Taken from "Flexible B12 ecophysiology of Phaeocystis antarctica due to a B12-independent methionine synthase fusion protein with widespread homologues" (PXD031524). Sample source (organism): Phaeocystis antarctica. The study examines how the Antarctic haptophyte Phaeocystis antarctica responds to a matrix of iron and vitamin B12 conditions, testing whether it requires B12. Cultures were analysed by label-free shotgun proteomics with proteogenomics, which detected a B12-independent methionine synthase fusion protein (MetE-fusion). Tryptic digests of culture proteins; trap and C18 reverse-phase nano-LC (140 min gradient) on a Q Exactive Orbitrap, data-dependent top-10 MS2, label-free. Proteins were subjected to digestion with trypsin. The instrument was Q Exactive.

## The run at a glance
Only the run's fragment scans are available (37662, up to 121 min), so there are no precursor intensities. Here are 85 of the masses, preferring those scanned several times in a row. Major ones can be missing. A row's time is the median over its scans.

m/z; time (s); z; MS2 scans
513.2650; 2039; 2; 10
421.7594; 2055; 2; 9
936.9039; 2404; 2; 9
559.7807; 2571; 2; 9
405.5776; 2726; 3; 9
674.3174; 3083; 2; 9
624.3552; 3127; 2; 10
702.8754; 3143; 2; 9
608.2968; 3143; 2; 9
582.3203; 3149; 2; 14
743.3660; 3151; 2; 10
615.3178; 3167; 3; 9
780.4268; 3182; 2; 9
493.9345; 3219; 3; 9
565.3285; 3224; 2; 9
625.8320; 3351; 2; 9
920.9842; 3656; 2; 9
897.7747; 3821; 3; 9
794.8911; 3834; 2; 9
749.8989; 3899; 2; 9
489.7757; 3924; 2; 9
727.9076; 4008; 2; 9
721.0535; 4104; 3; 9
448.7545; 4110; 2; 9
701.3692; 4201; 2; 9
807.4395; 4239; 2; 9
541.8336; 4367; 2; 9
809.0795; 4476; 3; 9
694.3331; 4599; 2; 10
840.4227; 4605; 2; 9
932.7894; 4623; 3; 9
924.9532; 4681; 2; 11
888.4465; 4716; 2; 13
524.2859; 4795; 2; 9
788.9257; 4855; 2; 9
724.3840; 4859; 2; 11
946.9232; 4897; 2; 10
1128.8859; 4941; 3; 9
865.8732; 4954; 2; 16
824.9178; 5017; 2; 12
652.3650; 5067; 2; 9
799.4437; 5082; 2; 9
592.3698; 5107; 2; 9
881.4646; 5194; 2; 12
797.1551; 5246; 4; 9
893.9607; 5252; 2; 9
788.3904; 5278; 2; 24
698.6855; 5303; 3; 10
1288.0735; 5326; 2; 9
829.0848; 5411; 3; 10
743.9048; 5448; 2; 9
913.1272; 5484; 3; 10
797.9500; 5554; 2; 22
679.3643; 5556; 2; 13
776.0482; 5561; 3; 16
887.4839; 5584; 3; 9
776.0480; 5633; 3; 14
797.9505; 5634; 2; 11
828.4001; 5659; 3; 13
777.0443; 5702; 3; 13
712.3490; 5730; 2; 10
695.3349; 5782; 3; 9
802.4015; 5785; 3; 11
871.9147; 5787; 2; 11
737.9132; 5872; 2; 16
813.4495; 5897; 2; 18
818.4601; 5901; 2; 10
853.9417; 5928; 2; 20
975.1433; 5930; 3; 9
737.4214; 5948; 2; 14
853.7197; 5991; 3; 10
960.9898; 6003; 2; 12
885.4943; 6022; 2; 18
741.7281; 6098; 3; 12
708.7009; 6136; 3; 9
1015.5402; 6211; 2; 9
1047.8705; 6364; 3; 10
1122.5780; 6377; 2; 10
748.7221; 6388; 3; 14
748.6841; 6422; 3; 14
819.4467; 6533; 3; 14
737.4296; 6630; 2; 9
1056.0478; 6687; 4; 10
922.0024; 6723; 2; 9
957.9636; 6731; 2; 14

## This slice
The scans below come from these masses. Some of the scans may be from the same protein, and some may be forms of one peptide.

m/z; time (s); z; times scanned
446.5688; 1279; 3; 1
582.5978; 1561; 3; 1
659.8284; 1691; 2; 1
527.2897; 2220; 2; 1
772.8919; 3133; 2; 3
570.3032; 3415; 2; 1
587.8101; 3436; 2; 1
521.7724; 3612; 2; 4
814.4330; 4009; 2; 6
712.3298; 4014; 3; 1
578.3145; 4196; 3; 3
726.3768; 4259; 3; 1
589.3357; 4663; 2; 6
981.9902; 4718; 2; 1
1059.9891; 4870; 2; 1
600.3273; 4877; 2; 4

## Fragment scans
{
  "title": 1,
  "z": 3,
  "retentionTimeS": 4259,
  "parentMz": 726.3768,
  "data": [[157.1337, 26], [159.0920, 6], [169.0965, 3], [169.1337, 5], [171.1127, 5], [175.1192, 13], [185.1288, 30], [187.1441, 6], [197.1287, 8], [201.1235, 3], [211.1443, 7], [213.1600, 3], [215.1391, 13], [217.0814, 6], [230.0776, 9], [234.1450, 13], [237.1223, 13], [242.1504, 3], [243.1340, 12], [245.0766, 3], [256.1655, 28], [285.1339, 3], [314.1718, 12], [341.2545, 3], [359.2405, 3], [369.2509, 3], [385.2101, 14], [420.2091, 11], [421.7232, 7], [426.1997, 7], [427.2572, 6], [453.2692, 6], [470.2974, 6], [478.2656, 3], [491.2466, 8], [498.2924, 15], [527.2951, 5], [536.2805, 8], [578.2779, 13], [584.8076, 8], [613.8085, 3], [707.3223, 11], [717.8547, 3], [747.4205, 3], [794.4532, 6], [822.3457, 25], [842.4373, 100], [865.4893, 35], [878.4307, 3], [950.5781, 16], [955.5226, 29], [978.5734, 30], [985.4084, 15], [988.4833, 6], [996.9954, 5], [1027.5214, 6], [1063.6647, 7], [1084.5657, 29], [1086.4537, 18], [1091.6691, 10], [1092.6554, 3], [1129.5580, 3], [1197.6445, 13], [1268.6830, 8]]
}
ID: AIADRPIAGLLTYDESAGESK (confident)
Source protein: Uncharacterized protein (PANT1444_LOCUS20107, A0A7S0NFP0)
Fragment assignments:
- 234.1450: y2
- 420.2091: y4
- 491.2466: y5
- 578.2779: y6
- 707.3223: y7
- 822.3457: y8
- 985.4084: y9
- 1086.4537: y10
- 996.9954: y19++
- 185.1288: b2
- 256.1655: b3
- 527.2951: b5
- 865.4893: b9
- 978.5734: b10
- 237.1223: y5-H2O++
- 988.4833: y19-NH3++
- 157.1337: a2
- 950.5781: a10
- 171.1127: int GL
- 187.1441: int LT-CO
- 197.1287: int LT-H2O
- 211.1443: int PI
- 215.1391: int LT
- 217.0814: int ES
- 242.1504: int IAG
- 245.0766: int DE

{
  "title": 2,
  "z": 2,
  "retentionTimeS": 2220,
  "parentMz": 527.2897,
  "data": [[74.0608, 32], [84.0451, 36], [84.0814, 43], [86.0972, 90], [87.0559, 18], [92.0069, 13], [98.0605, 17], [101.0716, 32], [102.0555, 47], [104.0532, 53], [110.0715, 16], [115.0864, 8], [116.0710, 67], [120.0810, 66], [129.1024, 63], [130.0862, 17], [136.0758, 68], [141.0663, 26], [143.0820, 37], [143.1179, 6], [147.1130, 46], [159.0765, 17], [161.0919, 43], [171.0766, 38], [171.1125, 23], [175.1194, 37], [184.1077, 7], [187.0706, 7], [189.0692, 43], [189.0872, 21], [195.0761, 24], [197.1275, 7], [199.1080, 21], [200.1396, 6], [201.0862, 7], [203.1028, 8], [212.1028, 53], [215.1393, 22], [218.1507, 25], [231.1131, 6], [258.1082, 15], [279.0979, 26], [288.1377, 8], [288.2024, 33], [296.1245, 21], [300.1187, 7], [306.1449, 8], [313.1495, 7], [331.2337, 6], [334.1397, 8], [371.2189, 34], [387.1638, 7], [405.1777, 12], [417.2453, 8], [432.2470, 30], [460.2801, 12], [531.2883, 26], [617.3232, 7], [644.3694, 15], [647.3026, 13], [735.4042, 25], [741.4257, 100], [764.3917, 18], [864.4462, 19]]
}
ID: NPTPLNLER (confident)
Source protein: Nucleoplasmin-like domain-containing protein (PANT1444_LOCUS16819, A0A7S0F4A1)
Fragment assignments:
- 175.1194: y1
- 417.2453: y3
- 531.2883: y4
- 644.3694: y5
- 741.4257: y6
- 371.2189: y6++
- 212.1028: b2
- 313.1495: b3
- 195.0761: b2-NH3
- 296.1245: b3-NH3
- 87.0559: a1
- 184.1077: a2
- 74.0608: imm(T)
- 84.0451: imm(E-H2O)
- 86.0972: imm(L/I)
- 102.0555: imm(E)

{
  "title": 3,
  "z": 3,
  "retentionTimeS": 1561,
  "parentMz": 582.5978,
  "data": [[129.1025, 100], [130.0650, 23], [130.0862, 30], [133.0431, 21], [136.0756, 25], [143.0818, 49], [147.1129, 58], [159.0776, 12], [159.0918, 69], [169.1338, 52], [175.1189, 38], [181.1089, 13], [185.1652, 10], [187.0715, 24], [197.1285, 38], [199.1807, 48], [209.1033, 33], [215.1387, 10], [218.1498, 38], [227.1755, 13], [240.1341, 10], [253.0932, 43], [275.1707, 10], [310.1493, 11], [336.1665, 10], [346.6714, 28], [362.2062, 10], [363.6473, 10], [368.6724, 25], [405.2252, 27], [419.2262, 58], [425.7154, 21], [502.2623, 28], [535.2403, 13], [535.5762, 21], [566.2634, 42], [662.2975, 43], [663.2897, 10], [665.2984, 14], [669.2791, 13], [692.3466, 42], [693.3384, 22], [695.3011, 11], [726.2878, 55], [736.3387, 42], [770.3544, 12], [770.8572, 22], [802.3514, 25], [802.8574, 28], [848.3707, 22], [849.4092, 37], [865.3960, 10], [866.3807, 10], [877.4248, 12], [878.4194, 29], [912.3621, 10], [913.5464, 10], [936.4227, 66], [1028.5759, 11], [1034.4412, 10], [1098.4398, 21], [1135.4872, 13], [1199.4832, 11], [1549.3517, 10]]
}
ID: AAPVAHTGEWC[Carbamidomethyl]M[Oxidation]GSGAK (confident)
Source protein: Uncharacterized protein (PANT1444_LOCUS20107, A0A7S0NFP0)
Fragment assignments:
- 147.1129: y1
- 218.1498: y2
- 275.1707: y3
- 362.2062: y4
- 419.2262: y5
- 566.2634: y6
- 726.2878: y7
- 363.6473: y7++
- 912.3621: y8
- 1098.4398: y10
- 1199.4832: y11
- 802.3514: y15++
- 535.2403: y15+++
- 143.0818: b2
- 240.1341: b3
- 129.1025: y1-H2O
- 130.0862: y1-NH3
- 502.2623: y6-CH4SO
- 662.2975: y7-CH4SO
- 848.3707: y8-CH4SO
- 1034.4412: y10-CH4SO
- 1135.4872: y11-CH4SO
- 770.3544: y15-CH4SO++
- 310.1493: int AHT
- 405.2252: int PVAH
- 133.0431: imm(C(cam))
- 159.0918: imm(W)
- 535.5762: y15+++ isotope
- 802.8574: y15++ isotope

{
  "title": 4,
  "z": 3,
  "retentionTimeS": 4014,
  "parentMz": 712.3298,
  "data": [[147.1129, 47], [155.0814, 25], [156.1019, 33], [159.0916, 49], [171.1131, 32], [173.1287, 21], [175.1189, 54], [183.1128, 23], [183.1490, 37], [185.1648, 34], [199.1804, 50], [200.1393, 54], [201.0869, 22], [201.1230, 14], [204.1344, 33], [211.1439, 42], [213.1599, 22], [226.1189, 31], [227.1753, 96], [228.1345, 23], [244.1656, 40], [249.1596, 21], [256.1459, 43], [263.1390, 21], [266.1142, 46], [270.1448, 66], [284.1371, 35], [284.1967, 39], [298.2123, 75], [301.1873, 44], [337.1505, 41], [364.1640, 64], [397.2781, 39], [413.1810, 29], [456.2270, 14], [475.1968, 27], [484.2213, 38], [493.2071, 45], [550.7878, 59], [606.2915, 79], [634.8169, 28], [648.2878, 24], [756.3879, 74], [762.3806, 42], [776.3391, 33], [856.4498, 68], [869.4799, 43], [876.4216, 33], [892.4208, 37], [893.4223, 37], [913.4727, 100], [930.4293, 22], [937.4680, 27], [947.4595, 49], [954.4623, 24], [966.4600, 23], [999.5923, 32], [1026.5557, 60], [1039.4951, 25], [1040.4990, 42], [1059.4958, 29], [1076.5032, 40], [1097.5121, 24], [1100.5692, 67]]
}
ID: QGPAFM[Oxidation]QPWEANGVIEC[Carbamidomethyl]GK (confident)
Source protein: 4-hydroxy-4-methyl-2-oxoglutarate aldolase (PANT1444_LOCUS11995, A0A7S0EUQ9)
Fragment assignments:
- 147.1129: y1
- 204.1344: y2
- 364.1640: y3
- 493.2071: y4
- 606.2915: y5
- 762.3806: y7
- 876.4216: y8
- 947.4595: y9
- 1076.5032: y10
- 776.3391: b7
- 475.1968: y4-H2O
- 930.4293: y9-NH3
- 266.1142: b3-NH3
- 337.1505: b4-NH3
- 484.2213: b5-NH3
- 226.1189: int GPA
- 413.1810: int PWE
- 159.0916: imm(W)

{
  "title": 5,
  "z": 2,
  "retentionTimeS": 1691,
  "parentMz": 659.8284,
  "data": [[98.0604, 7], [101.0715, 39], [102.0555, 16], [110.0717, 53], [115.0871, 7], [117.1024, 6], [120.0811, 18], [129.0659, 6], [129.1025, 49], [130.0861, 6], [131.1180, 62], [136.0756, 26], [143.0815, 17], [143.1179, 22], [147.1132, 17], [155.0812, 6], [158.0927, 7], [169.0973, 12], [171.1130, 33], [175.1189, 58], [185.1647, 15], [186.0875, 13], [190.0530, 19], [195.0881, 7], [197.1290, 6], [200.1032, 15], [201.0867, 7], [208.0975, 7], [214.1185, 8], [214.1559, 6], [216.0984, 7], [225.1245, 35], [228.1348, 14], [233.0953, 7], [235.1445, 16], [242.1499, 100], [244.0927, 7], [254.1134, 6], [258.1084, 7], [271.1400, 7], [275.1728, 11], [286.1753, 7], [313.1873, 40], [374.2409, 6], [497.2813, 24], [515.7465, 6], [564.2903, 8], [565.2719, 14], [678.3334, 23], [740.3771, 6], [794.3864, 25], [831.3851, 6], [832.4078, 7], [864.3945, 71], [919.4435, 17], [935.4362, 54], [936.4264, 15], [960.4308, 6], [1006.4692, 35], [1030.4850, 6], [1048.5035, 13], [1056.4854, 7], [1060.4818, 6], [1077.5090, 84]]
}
ID: LQAAAGENGNAFR (confident)
Source protein: cGMP-dependent protein kinase (PANT1444_LOCUS8596, A0A7S0HLR9)
Fragment assignments:
- 175.1189: y1
- 564.2903: y5
- 678.3334: y6
- 864.3945: y8
- 935.4362: y9
- 1006.4692: y10
- 1077.5090: y11
- 242.1499: b2
- 313.1873: b3
- 158.0927: y1-NH3
- 1060.4818: y11-NH3
- 225.1245: b2-NH3
- 794.3864: b9-H2O
- 214.1559: a2
- 115.0871: int AA-CO
- 129.0659: int AG
- 143.0815: int AA
- 186.0875: int NA
- 200.1032: int QA
- 214.1185: int AAA
- 216.0984: int EN-CO
- 244.0927: int EN
- 258.1084: int AGE
- 271.1400: int QAA
- 101.0715: imm(Q)
- 102.0555: imm(E)
- 120.0811: imm(F)

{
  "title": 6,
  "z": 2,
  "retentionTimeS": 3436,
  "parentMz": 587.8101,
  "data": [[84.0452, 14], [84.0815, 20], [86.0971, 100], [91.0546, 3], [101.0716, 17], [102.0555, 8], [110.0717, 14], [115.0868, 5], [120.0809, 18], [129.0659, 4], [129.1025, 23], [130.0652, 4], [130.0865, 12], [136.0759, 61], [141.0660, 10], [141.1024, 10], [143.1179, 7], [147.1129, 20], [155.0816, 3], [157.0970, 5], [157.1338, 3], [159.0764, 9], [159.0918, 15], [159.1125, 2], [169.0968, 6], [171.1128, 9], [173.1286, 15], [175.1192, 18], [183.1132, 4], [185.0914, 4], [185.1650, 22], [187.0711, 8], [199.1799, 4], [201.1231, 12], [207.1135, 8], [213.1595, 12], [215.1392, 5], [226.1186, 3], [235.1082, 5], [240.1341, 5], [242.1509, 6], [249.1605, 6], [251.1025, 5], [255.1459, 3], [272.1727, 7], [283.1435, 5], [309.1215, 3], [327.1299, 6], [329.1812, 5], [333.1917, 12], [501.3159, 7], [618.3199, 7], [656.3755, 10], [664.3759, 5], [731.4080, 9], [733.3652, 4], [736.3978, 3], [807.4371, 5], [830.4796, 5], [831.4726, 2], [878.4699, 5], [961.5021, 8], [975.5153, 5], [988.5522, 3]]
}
ID: ADGTVIEGVWK (confident)
Source protein: MORN repeat-containing protein 5 (PANT1444_LOCUS15595, A0A7S0F4L2)
Fragment assignments:
- 147.1129: y1
- 333.1917: y2
- 618.3199: y5
- 731.4080: y6
- 830.4796: y7
- 988.5522: y9
- 187.0711: b2
- 129.1025: y1-H2O
- 130.0865: y1-NH3
- 327.1299: b4-H2O
- 159.0764: a2
- 84.0452: imm(E-H2O)
- 84.0815: imm(K-NH3)
- 86.0971: imm(L/I)
- 102.0555: imm(E)
- 159.0918: imm(W)

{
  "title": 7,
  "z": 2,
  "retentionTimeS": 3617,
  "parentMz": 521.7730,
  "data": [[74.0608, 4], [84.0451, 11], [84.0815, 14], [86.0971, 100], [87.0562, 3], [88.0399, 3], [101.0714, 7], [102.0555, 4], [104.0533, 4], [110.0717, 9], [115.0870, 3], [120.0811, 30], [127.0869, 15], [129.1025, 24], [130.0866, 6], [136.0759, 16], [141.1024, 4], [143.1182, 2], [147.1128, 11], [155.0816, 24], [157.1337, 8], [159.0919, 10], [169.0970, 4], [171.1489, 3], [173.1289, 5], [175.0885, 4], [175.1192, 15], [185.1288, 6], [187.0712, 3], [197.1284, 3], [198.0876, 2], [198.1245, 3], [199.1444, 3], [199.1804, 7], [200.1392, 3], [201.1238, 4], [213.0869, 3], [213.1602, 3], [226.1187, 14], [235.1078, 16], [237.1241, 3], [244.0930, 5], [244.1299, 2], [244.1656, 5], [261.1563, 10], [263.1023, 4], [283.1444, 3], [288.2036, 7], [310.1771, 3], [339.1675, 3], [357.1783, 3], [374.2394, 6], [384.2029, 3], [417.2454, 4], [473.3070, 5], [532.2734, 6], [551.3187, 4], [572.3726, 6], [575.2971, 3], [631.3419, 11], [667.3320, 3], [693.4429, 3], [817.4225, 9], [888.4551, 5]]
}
ID: GPAWVDELR (confident)
Source protein: E1 ubiquitin-activating enzyme (PANT1444_LOCUS20518, A0A7S0I4P3)
Fragment assignments:
- 175.1192: y1
- 288.2036: y2
- 417.2454: y3
- 532.2734: y4
- 631.3419: y5
- 817.4225: y6
- 888.4551: y7
- 155.0816: b2
- 226.1187: b3
- 127.0869: a2
- 198.1245: a3
- 141.1024: int PA-CO
- 169.0970: int PA
- 84.0451: imm(E-H2O)
- 86.0971: imm(L/I)
- 88.0399: imm(D)
- 102.0555: imm(E)
- 159.0919: imm(W)

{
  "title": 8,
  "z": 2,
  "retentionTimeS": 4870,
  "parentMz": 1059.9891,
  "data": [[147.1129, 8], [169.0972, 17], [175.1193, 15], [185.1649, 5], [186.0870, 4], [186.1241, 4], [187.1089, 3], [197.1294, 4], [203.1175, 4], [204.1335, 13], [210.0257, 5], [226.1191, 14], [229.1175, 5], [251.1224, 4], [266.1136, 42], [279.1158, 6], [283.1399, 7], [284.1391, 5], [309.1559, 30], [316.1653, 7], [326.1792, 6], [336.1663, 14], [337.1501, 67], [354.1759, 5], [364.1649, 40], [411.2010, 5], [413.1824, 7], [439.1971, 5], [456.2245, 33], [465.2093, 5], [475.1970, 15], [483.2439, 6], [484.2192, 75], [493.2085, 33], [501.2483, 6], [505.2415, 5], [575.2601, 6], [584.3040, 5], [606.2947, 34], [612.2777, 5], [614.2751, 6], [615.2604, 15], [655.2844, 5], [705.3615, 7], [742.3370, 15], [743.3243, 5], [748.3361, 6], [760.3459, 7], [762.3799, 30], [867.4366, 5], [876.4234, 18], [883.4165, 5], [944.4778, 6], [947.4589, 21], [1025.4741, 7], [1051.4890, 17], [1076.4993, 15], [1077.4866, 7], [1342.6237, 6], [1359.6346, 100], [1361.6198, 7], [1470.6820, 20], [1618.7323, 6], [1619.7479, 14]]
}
Compared with scan 4, the neutral mass is about 16.00 Da lighter. Shared peaks include scan 4's y2, y3, y4, y5, y7, y8, y9 and y10. Moved by the same mass: that scan's b7 to 760.3459.
ID: QGPAFMQPWEANGVIEC[Carbamidomethyl]GK (confident)
Source protein: 4-hydroxy-4-methyl-2-oxoglutarate aldolase (PANT1444_LOCUS11995, A0A7S0EUQ9)
Fragment assignments:
- 147.1129: y1
- 204.1335: y2
- 364.1649: y3
- 493.2085: y4
- 606.2947: y5
- 705.3615: y6
- 762.3799: y7
- 876.4234: y8
- 947.4589: y9
- 1076.4993: y10
- 1359.6346: y12
- 1618.7323: y14
- 883.4165: y15++
- 186.0870: b2
- 283.1399: b3
- 354.1759: b4
- 501.2483: b5
- 760.3459: b7
- 186.1241: y2-H2O
- 187.1089: y2-NH3
- 475.1970: y4-H2O
- 1342.6237: y12-NH3
- 1470.6820: y13-NH3
- 266.1136: b3-NH3
- 336.1663: b4-H2O
- 337.1501: b4-NH3
- 484.2192: b5-NH3
- 614.2751: b6-H2O
- 615.2604: b6-NH3
- 742.3370: b7-H2O
- 743.3243: b7-NH3
- 1025.4741: b9-H2O
- 326.1792: a4
- 1051.4890: p-NH3++
- 169.0972: int PA
- 226.1191: int QP
- 251.1224: int FM-CO
- 279.1158: int FM
- 284.1391: int PW
- 316.1653: int PAF
- 413.1824: int PWE
- 575.2601: int PAFMQ
- 655.2844: int PWEANG

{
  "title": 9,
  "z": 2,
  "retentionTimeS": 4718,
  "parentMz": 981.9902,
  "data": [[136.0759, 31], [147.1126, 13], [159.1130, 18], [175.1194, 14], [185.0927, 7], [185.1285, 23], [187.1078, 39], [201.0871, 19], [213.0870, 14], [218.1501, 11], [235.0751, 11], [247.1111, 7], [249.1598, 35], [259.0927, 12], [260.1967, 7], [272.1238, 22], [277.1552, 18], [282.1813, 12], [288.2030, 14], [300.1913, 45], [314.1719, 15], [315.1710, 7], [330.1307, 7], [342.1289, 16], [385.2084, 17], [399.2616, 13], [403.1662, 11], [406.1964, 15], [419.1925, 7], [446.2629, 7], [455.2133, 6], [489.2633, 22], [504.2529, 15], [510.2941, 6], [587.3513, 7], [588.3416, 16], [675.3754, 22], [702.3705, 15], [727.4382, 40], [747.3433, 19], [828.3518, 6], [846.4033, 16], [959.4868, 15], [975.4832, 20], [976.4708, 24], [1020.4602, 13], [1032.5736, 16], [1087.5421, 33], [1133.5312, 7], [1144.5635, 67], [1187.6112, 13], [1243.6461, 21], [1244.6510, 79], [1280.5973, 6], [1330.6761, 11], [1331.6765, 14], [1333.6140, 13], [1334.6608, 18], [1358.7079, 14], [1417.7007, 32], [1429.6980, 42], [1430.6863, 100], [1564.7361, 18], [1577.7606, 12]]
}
ID: SVLVM[Oxidation]SSVGPWESVGGDIK (fairly confident)
Source protein: 4-hydroxy-4-methyl-2-oxoglutarate aldolase (PANT1444_LOCUS11995, A0A7S0EUQ9)
Fragment assignments:
- 147.1126: y1
- 260.1967: y2
- 489.2633: y5
- 588.3416: y6
- 675.3754: y7
- 1087.5421: y10
- 1144.5635: y11
- 1243.6461: y12
- 1330.6761: y13
- 1417.7007: y14
- 1564.7361: y15
- 187.1078: b2
- 300.1913: b3
- 399.2616: b4
- 282.1813: b3-H2O
- 159.1130: a2
- 1331.6765: y13 isotope

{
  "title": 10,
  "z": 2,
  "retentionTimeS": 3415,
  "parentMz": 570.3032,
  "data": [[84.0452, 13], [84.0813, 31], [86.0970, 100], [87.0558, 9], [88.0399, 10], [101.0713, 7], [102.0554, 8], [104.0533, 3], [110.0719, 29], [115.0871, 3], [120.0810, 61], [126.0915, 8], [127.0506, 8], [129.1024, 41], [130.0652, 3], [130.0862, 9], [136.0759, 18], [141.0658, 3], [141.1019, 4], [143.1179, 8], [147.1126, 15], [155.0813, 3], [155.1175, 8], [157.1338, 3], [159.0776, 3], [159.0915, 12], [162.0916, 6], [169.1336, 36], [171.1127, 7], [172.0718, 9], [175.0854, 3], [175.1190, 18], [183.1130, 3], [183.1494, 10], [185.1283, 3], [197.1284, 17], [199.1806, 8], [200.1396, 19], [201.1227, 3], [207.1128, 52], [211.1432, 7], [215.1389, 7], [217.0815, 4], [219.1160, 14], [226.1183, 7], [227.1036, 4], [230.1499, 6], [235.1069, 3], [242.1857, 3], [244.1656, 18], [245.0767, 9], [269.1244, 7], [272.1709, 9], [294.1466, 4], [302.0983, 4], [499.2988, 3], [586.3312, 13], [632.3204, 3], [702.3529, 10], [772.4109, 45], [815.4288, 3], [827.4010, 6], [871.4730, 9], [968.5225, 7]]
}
ID: no reliable match

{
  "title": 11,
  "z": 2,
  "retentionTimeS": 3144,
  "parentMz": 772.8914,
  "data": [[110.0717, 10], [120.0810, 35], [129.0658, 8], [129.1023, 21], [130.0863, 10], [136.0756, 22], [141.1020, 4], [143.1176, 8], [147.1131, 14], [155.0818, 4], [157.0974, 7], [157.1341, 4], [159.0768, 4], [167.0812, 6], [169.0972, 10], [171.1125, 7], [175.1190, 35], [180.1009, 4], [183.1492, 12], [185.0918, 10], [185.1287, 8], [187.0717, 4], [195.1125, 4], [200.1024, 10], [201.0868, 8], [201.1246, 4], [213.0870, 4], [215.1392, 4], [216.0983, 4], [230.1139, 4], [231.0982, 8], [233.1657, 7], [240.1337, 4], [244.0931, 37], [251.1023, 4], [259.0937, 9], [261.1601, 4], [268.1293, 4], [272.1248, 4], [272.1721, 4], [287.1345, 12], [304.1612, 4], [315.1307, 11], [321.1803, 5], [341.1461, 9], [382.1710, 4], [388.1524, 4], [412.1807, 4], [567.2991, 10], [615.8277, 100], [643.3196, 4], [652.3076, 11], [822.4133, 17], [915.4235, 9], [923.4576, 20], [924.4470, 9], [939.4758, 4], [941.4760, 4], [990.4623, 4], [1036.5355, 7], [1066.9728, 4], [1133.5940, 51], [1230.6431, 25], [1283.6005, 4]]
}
ID: AGDAPPLTGLAYNER (confident)
Source protein: Uncharacterized protein (PANT1444_LOCUS5322, A0A7S0E8E1)
Fragment assignments:
- 175.1190: y1
- 304.1612: y2
- 652.3076: y5
- 822.4133: y7
- 923.4576: y8
- 1036.5355: y9
- 1133.5940: y10
- 567.2991: y10++
- 1230.6431: y11
- 615.8277: y11++
- 129.0658: b2
- 244.0931: b3
- 315.1307: b4
- 412.1807: b5
- 287.1345: y2-NH3
- 216.0983: a3
- 141.1020: int AP-CO
- 143.1176: int GL-CO
- 157.1341: int LA-CO
- 159.0768: int TG
- 169.0972: int AP
- 171.1125: int GL
- 185.1287: int LA
- 187.0717: int DA
- 195.1125: int PP
- 215.1392: int LT
- 341.1461: int GDAP
- 136.0756: imm(Y)

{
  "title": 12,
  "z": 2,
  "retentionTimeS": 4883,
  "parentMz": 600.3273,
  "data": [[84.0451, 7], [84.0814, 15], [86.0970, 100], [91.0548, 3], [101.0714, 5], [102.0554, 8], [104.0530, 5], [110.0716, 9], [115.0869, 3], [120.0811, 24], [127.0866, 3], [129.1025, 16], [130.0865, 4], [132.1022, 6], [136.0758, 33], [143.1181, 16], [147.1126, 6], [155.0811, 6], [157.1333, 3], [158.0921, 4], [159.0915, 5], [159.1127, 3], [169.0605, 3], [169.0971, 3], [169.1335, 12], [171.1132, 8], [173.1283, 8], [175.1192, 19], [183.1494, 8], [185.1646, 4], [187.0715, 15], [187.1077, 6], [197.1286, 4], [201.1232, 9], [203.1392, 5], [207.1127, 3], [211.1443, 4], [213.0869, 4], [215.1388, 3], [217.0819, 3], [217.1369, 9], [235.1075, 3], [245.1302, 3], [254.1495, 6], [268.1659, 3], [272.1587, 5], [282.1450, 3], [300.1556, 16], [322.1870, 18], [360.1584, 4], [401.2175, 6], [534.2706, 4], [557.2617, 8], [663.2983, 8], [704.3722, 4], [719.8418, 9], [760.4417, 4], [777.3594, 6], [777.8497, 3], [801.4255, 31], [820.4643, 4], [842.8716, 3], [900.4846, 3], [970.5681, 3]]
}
ID: EGIVPGLPDFR (confident)
Source protein: cGMP-dependent protein kinase (PANT1444_LOCUS8596, A0A7S0HLR9)
Fragment assignments:
- 175.1192: y1
- 322.1870: y2
- 534.2706: y4
- 704.3722: y6
- 801.4255: y7
- 401.2175: y7++
- 187.0715: b2
- 300.1556: b3
- 158.0921: y1-NH3
- 169.0605: b2-H2O
- 282.1450: b3-H2O
- 102.0554: a1
- 272.1587: a3
- 127.0866: int PG-CO
- 143.1181: int GI-CO
- 155.0811: int PG
- 169.1335: int VP-CO
- 171.1132: int GI
- 183.1494: int LP-CO
- 197.1286: int VP
- 211.1443: int LP
- 213.0869: int PD
- 254.1495: int VPG
- 268.1659: int PGL
- 360.1584: int PDF
- 84.0451: imm(E-H2O)
- 86.0970: imm(L/I)
- 120.0811: imm(F)

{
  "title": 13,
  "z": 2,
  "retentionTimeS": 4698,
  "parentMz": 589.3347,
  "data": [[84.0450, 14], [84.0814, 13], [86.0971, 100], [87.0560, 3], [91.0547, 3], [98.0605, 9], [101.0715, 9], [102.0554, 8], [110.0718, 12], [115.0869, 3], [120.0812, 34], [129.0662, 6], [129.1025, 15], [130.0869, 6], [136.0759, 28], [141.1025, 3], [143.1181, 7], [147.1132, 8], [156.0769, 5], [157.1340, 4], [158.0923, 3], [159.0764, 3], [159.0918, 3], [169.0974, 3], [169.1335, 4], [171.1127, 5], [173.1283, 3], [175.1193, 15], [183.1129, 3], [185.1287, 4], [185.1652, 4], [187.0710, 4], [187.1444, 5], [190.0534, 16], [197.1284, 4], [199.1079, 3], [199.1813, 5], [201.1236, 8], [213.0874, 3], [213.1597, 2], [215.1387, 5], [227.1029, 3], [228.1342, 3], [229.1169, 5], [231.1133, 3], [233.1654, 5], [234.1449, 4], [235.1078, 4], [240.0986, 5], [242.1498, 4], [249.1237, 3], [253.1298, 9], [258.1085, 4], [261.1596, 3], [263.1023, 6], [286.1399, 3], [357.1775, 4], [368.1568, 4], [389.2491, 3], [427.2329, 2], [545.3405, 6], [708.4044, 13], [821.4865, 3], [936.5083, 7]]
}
ID: AGLDLYGVTLR (confident)
Source protein: Uncharacterized protein (PANT1444_LOCUS20710, A0A7S0I4Z8)
Fragment assignments:
- 175.1193: y1
- 389.2491: y3
- 545.3405: y5
- 708.4044: y6
- 821.4865: y7
- 936.5083: y8
- 129.0662: b2
- 242.1498: b3
- 357.1775: b4
- 158.0923: y1-NH3
- 101.0715: a2
- 286.1399: int GLD
- 86.0971: imm(L/I)
- 136.0759: imm(Y)

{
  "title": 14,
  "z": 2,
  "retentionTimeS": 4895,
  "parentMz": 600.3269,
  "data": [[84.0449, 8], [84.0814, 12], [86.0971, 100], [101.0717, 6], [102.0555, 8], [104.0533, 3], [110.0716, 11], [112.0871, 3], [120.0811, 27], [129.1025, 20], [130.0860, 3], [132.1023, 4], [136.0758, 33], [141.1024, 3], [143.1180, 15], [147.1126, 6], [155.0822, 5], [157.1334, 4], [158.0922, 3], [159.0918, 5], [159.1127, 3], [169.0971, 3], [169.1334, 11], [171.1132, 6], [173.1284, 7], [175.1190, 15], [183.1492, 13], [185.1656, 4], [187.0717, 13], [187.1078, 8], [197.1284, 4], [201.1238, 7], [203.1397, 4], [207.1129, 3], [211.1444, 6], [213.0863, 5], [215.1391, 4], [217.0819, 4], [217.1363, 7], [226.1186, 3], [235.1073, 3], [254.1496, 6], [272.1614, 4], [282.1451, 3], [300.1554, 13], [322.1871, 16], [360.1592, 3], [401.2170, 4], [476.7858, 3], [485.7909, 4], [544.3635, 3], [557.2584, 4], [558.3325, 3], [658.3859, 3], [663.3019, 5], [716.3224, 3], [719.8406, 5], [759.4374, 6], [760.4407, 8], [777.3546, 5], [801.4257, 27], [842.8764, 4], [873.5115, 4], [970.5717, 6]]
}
The same precursor as scan 12 and at about the same time. Recurring here: that scan's b2, b3, y1, y2, y7 and y7++.
ID: EGIVPGLPDFR (confident)
Source protein: cGMP-dependent protein kinase (PANT1444_LOCUS8596, A0A7S0HLR9)
Fragment assignments:
- 175.1190: y1
- 322.1871: y2
- 801.4257: y7
- 401.2170: y7++
- 187.0717: b2
- 300.1554: b3
- 158.0922: y1-NH3
- 282.1451: b3-H2O
- 102.0555: a1
- 272.1614: a3
- 143.1180: int GI-CO
- 155.0822: int PG
- 169.1334: int VP-CO
- 171.1132: int GI
- 183.1492: int LP-CO
- 197.1284: int VP
- 211.1444: int LP
- 213.0863: int PD
- 254.1496: int VPG
- 84.0449: imm(E-H2O)
- 86.0971: imm(L/I)
- 112.0871: imm(R-NH3)
- 120.0811: imm(F)

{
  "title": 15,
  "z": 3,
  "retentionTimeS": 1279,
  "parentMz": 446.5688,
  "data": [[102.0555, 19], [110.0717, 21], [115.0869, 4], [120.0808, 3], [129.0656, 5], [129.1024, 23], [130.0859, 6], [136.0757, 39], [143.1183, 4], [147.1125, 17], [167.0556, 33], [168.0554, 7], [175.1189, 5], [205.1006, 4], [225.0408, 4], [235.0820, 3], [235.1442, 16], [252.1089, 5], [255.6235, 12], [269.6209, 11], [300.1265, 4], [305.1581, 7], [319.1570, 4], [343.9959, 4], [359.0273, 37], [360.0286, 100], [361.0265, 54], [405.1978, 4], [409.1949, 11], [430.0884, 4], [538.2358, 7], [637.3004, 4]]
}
ID: DRHEVAGQNLAK (fairly confident)
Source protein: cGMP-dependent protein kinase (PANT1444_LOCUS8596, A0A7S0HLR9)
Fragment assignments:
- 147.1125: y1
- 409.1949: b3
- 205.1006: b3++
- 538.2358: b4
- 269.6209: b4++
- 637.3004: b5
- 319.1570: b5++
- 129.1024: y1-H2O
- 130.0859: y1-NH3
- 102.0555: imm(E)
- 110.0717: imm(H)

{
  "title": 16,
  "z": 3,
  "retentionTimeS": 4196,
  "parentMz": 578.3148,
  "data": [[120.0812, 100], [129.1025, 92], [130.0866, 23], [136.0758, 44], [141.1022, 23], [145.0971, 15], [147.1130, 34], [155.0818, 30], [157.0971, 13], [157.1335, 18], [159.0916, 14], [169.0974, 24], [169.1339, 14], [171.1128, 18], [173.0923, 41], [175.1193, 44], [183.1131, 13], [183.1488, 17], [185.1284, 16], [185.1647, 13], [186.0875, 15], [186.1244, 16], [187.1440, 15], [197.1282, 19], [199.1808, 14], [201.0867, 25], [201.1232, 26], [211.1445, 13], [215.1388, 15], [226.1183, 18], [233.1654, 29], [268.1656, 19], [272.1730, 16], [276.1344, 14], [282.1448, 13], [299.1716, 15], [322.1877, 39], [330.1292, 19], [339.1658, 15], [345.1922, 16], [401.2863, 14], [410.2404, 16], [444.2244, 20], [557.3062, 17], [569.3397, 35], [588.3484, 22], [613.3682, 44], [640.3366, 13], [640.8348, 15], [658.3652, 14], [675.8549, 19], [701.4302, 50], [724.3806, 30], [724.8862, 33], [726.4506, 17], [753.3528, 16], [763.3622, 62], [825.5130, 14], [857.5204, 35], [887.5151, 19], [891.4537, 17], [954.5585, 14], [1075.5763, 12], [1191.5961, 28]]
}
ID: ATLPAGFALKPNEFEK (confident)
Source protein: E1 ubiquitin-activating enzyme (PANT1444_LOCUS20518, A0A7S0I4P3)
Fragment assignments:
- 147.1130: y1
- 763.3622: y6
- 891.4537: y7
- 1075.5763: y9
- 640.3366: y11++
- 675.8549: y12++
- 724.3806: y13++
- 173.0923: b2
- 129.1025: y1-H2O
- 130.0866: y1-NH3
- 155.0818: b2-H2O
- 268.1656: b3-H2O
- 145.0971: a2
- 226.1183: int PAG
- 276.1344: int AGF
- 444.2244: int PAGFA
- 557.3062: int PAGFAL
- 120.0812: imm(F)
- 640.8348: y11++ isotope
- 724.8862: y13++ isotope

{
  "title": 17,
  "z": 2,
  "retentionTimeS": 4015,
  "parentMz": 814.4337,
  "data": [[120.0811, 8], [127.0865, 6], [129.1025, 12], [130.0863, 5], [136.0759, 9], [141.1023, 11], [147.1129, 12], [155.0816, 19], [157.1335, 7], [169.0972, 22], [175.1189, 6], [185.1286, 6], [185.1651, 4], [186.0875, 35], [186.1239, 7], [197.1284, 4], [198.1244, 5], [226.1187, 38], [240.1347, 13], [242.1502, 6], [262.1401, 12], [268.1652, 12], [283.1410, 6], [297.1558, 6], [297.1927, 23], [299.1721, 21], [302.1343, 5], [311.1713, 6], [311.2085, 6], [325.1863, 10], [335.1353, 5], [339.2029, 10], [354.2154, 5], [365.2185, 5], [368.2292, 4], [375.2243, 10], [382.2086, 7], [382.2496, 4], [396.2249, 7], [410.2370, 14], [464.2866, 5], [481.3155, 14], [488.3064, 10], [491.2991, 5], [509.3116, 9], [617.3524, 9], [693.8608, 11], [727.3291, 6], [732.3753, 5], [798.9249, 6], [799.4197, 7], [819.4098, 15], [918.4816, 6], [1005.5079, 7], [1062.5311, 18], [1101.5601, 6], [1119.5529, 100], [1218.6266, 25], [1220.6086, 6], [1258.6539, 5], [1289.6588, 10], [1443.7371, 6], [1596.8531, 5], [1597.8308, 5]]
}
ID: ALGPAVGGSVSDELLDK (confident)
Source protein: 4-hydroxy-4-methyl-2-oxoglutarate aldolase (PANT1444_LOCUS11995, A0A7S0EUQ9)
Fragment assignments:
- 147.1129: y1
- 262.1401: y2
- 375.2243: y3
- 488.3064: y4
- 617.3524: y5
- 732.3753: y6
- 819.4098: y7
- 918.4816: y8
- 1005.5079: y9
- 1062.5311: y10
- 1119.5529: y11
- 1218.6266: y12
- 1289.6588: y13
- 693.8608: y14++
- 1443.7371: y15
- 185.1286: b2
- 242.1502: b3
- 339.2029: b4
- 410.2370: b5
- 509.3116: b6
- 129.1025: y1-H2O
- 130.0863: y1-NH3
- 491.2991: b6-H2O
- 157.1335: a2
- 311.2085: a4
- 481.3155: a6
- 127.0865: int GP-CO
- 141.1023: int PA-CO
- 155.0816: int GP
- 169.0972: int PA
- 226.1187: int GPA
- 268.1652: int LGP
- 302.1343: int VSD
- 325.1863: int GPAV
- 382.2086: int PAVGG

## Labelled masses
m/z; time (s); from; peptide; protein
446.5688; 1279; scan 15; DRHEVAGQNLAK; cGMP-dependent protein kinase (A0A7S0HLR9)
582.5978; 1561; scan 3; AAPVAHTGEWC[Carbamidomethyl]M[Oxidation]GSGAK; Uncharacterized protein (A0A7S0NFP0)
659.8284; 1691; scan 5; LQAAAGENGNAFR; cGMP-dependent protein kinase (A0A7S0HLR9)
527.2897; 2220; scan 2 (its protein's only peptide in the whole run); NPTPLNLER; Nucleoplasmin-like domain-containing protein (A0A7S0F4A1) (rests on one peptide)
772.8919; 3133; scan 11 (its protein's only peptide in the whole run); AGDAPPLTGLAYNER; Uncharacterized protein (A0A7S0E8E1) (rests on one peptide)
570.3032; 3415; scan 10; unlabelled; -
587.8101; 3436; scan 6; ADGTVIEGVWK; MORN repeat-containing protein 5 (A0A7S0F4L2)
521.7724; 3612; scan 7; GPAWVDELR; E1 ubiquitin-activating enzyme (A0A7S0I4P3)
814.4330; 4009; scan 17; ALGPAVGGSVSDELLDK; 4-hydroxy-4-methyl-2-oxoglutarate aldolase (A0A7S0EUQ9)
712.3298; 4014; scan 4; QGPAFM[Oxidation]QPWEANGVIEC[Carbamidomethyl]GK; 4-hydroxy-4-methyl-2-oxoglutarate aldolase (A0A7S0EUQ9)
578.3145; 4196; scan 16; ATLPAGFALKPNEFEK; E1 ubiquitin-activating enzyme (A0A7S0I4P3)
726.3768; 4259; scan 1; AIADRPIAGLLTYDESAGESK; Uncharacterized protein (A0A7S0NFP0)
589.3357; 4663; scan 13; AGLDLYGVTLR; Uncharacterized protein (A0A7S0I4Z8)
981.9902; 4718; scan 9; SVLVM[Oxidation]SSVGPWESVGGDIK; 4-hydroxy-4-methyl-2-oxoglutarate aldolase (A0A7S0EUQ9)
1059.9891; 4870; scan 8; QGPAFMQPWEANGVIEC[Carbamidomethyl]GK; 4-hydroxy-4-methyl-2-oxoglutarate aldolase (A0A7S0EUQ9)
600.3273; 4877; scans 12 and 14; EGIVPGLPDFR; cGMP-dependent protein kinase (A0A7S0HLR9)

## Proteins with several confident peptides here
- Scans 1 and 3: 2 peptides of Uncharacterized protein (PANT1444_LOCUS20107, A0A7S0NFP0). These scans cover residues 82-98 and 107-127 of its 412 residues.
- Scans 4, 8, 9 and 17: 3 peptides of 4-hydroxy-4-methyl-2-oxoglutarate aldolase (PANT1444_LOCUS11995, A0A7S0EUQ9). These scans cover residues 28-44, 118-136 and 176-194 of its 341 residues.
- Scans 5, 12, 14 and 15: 3 peptides of cGMP-dependent protein kinase (PANT1444_LOCUS8596, A0A7S0HLR9). These scans cover residues 311-323, 502-513 and 656-666 of its 1007 residues.
- Scans 7 and 16: 2 peptides of E1 ubiquitin-activating enzyme (PANT1444_LOCUS20518, A0A7S0I4P3). These scans cover residues 676-684 and 872-887 of its 1115 residues.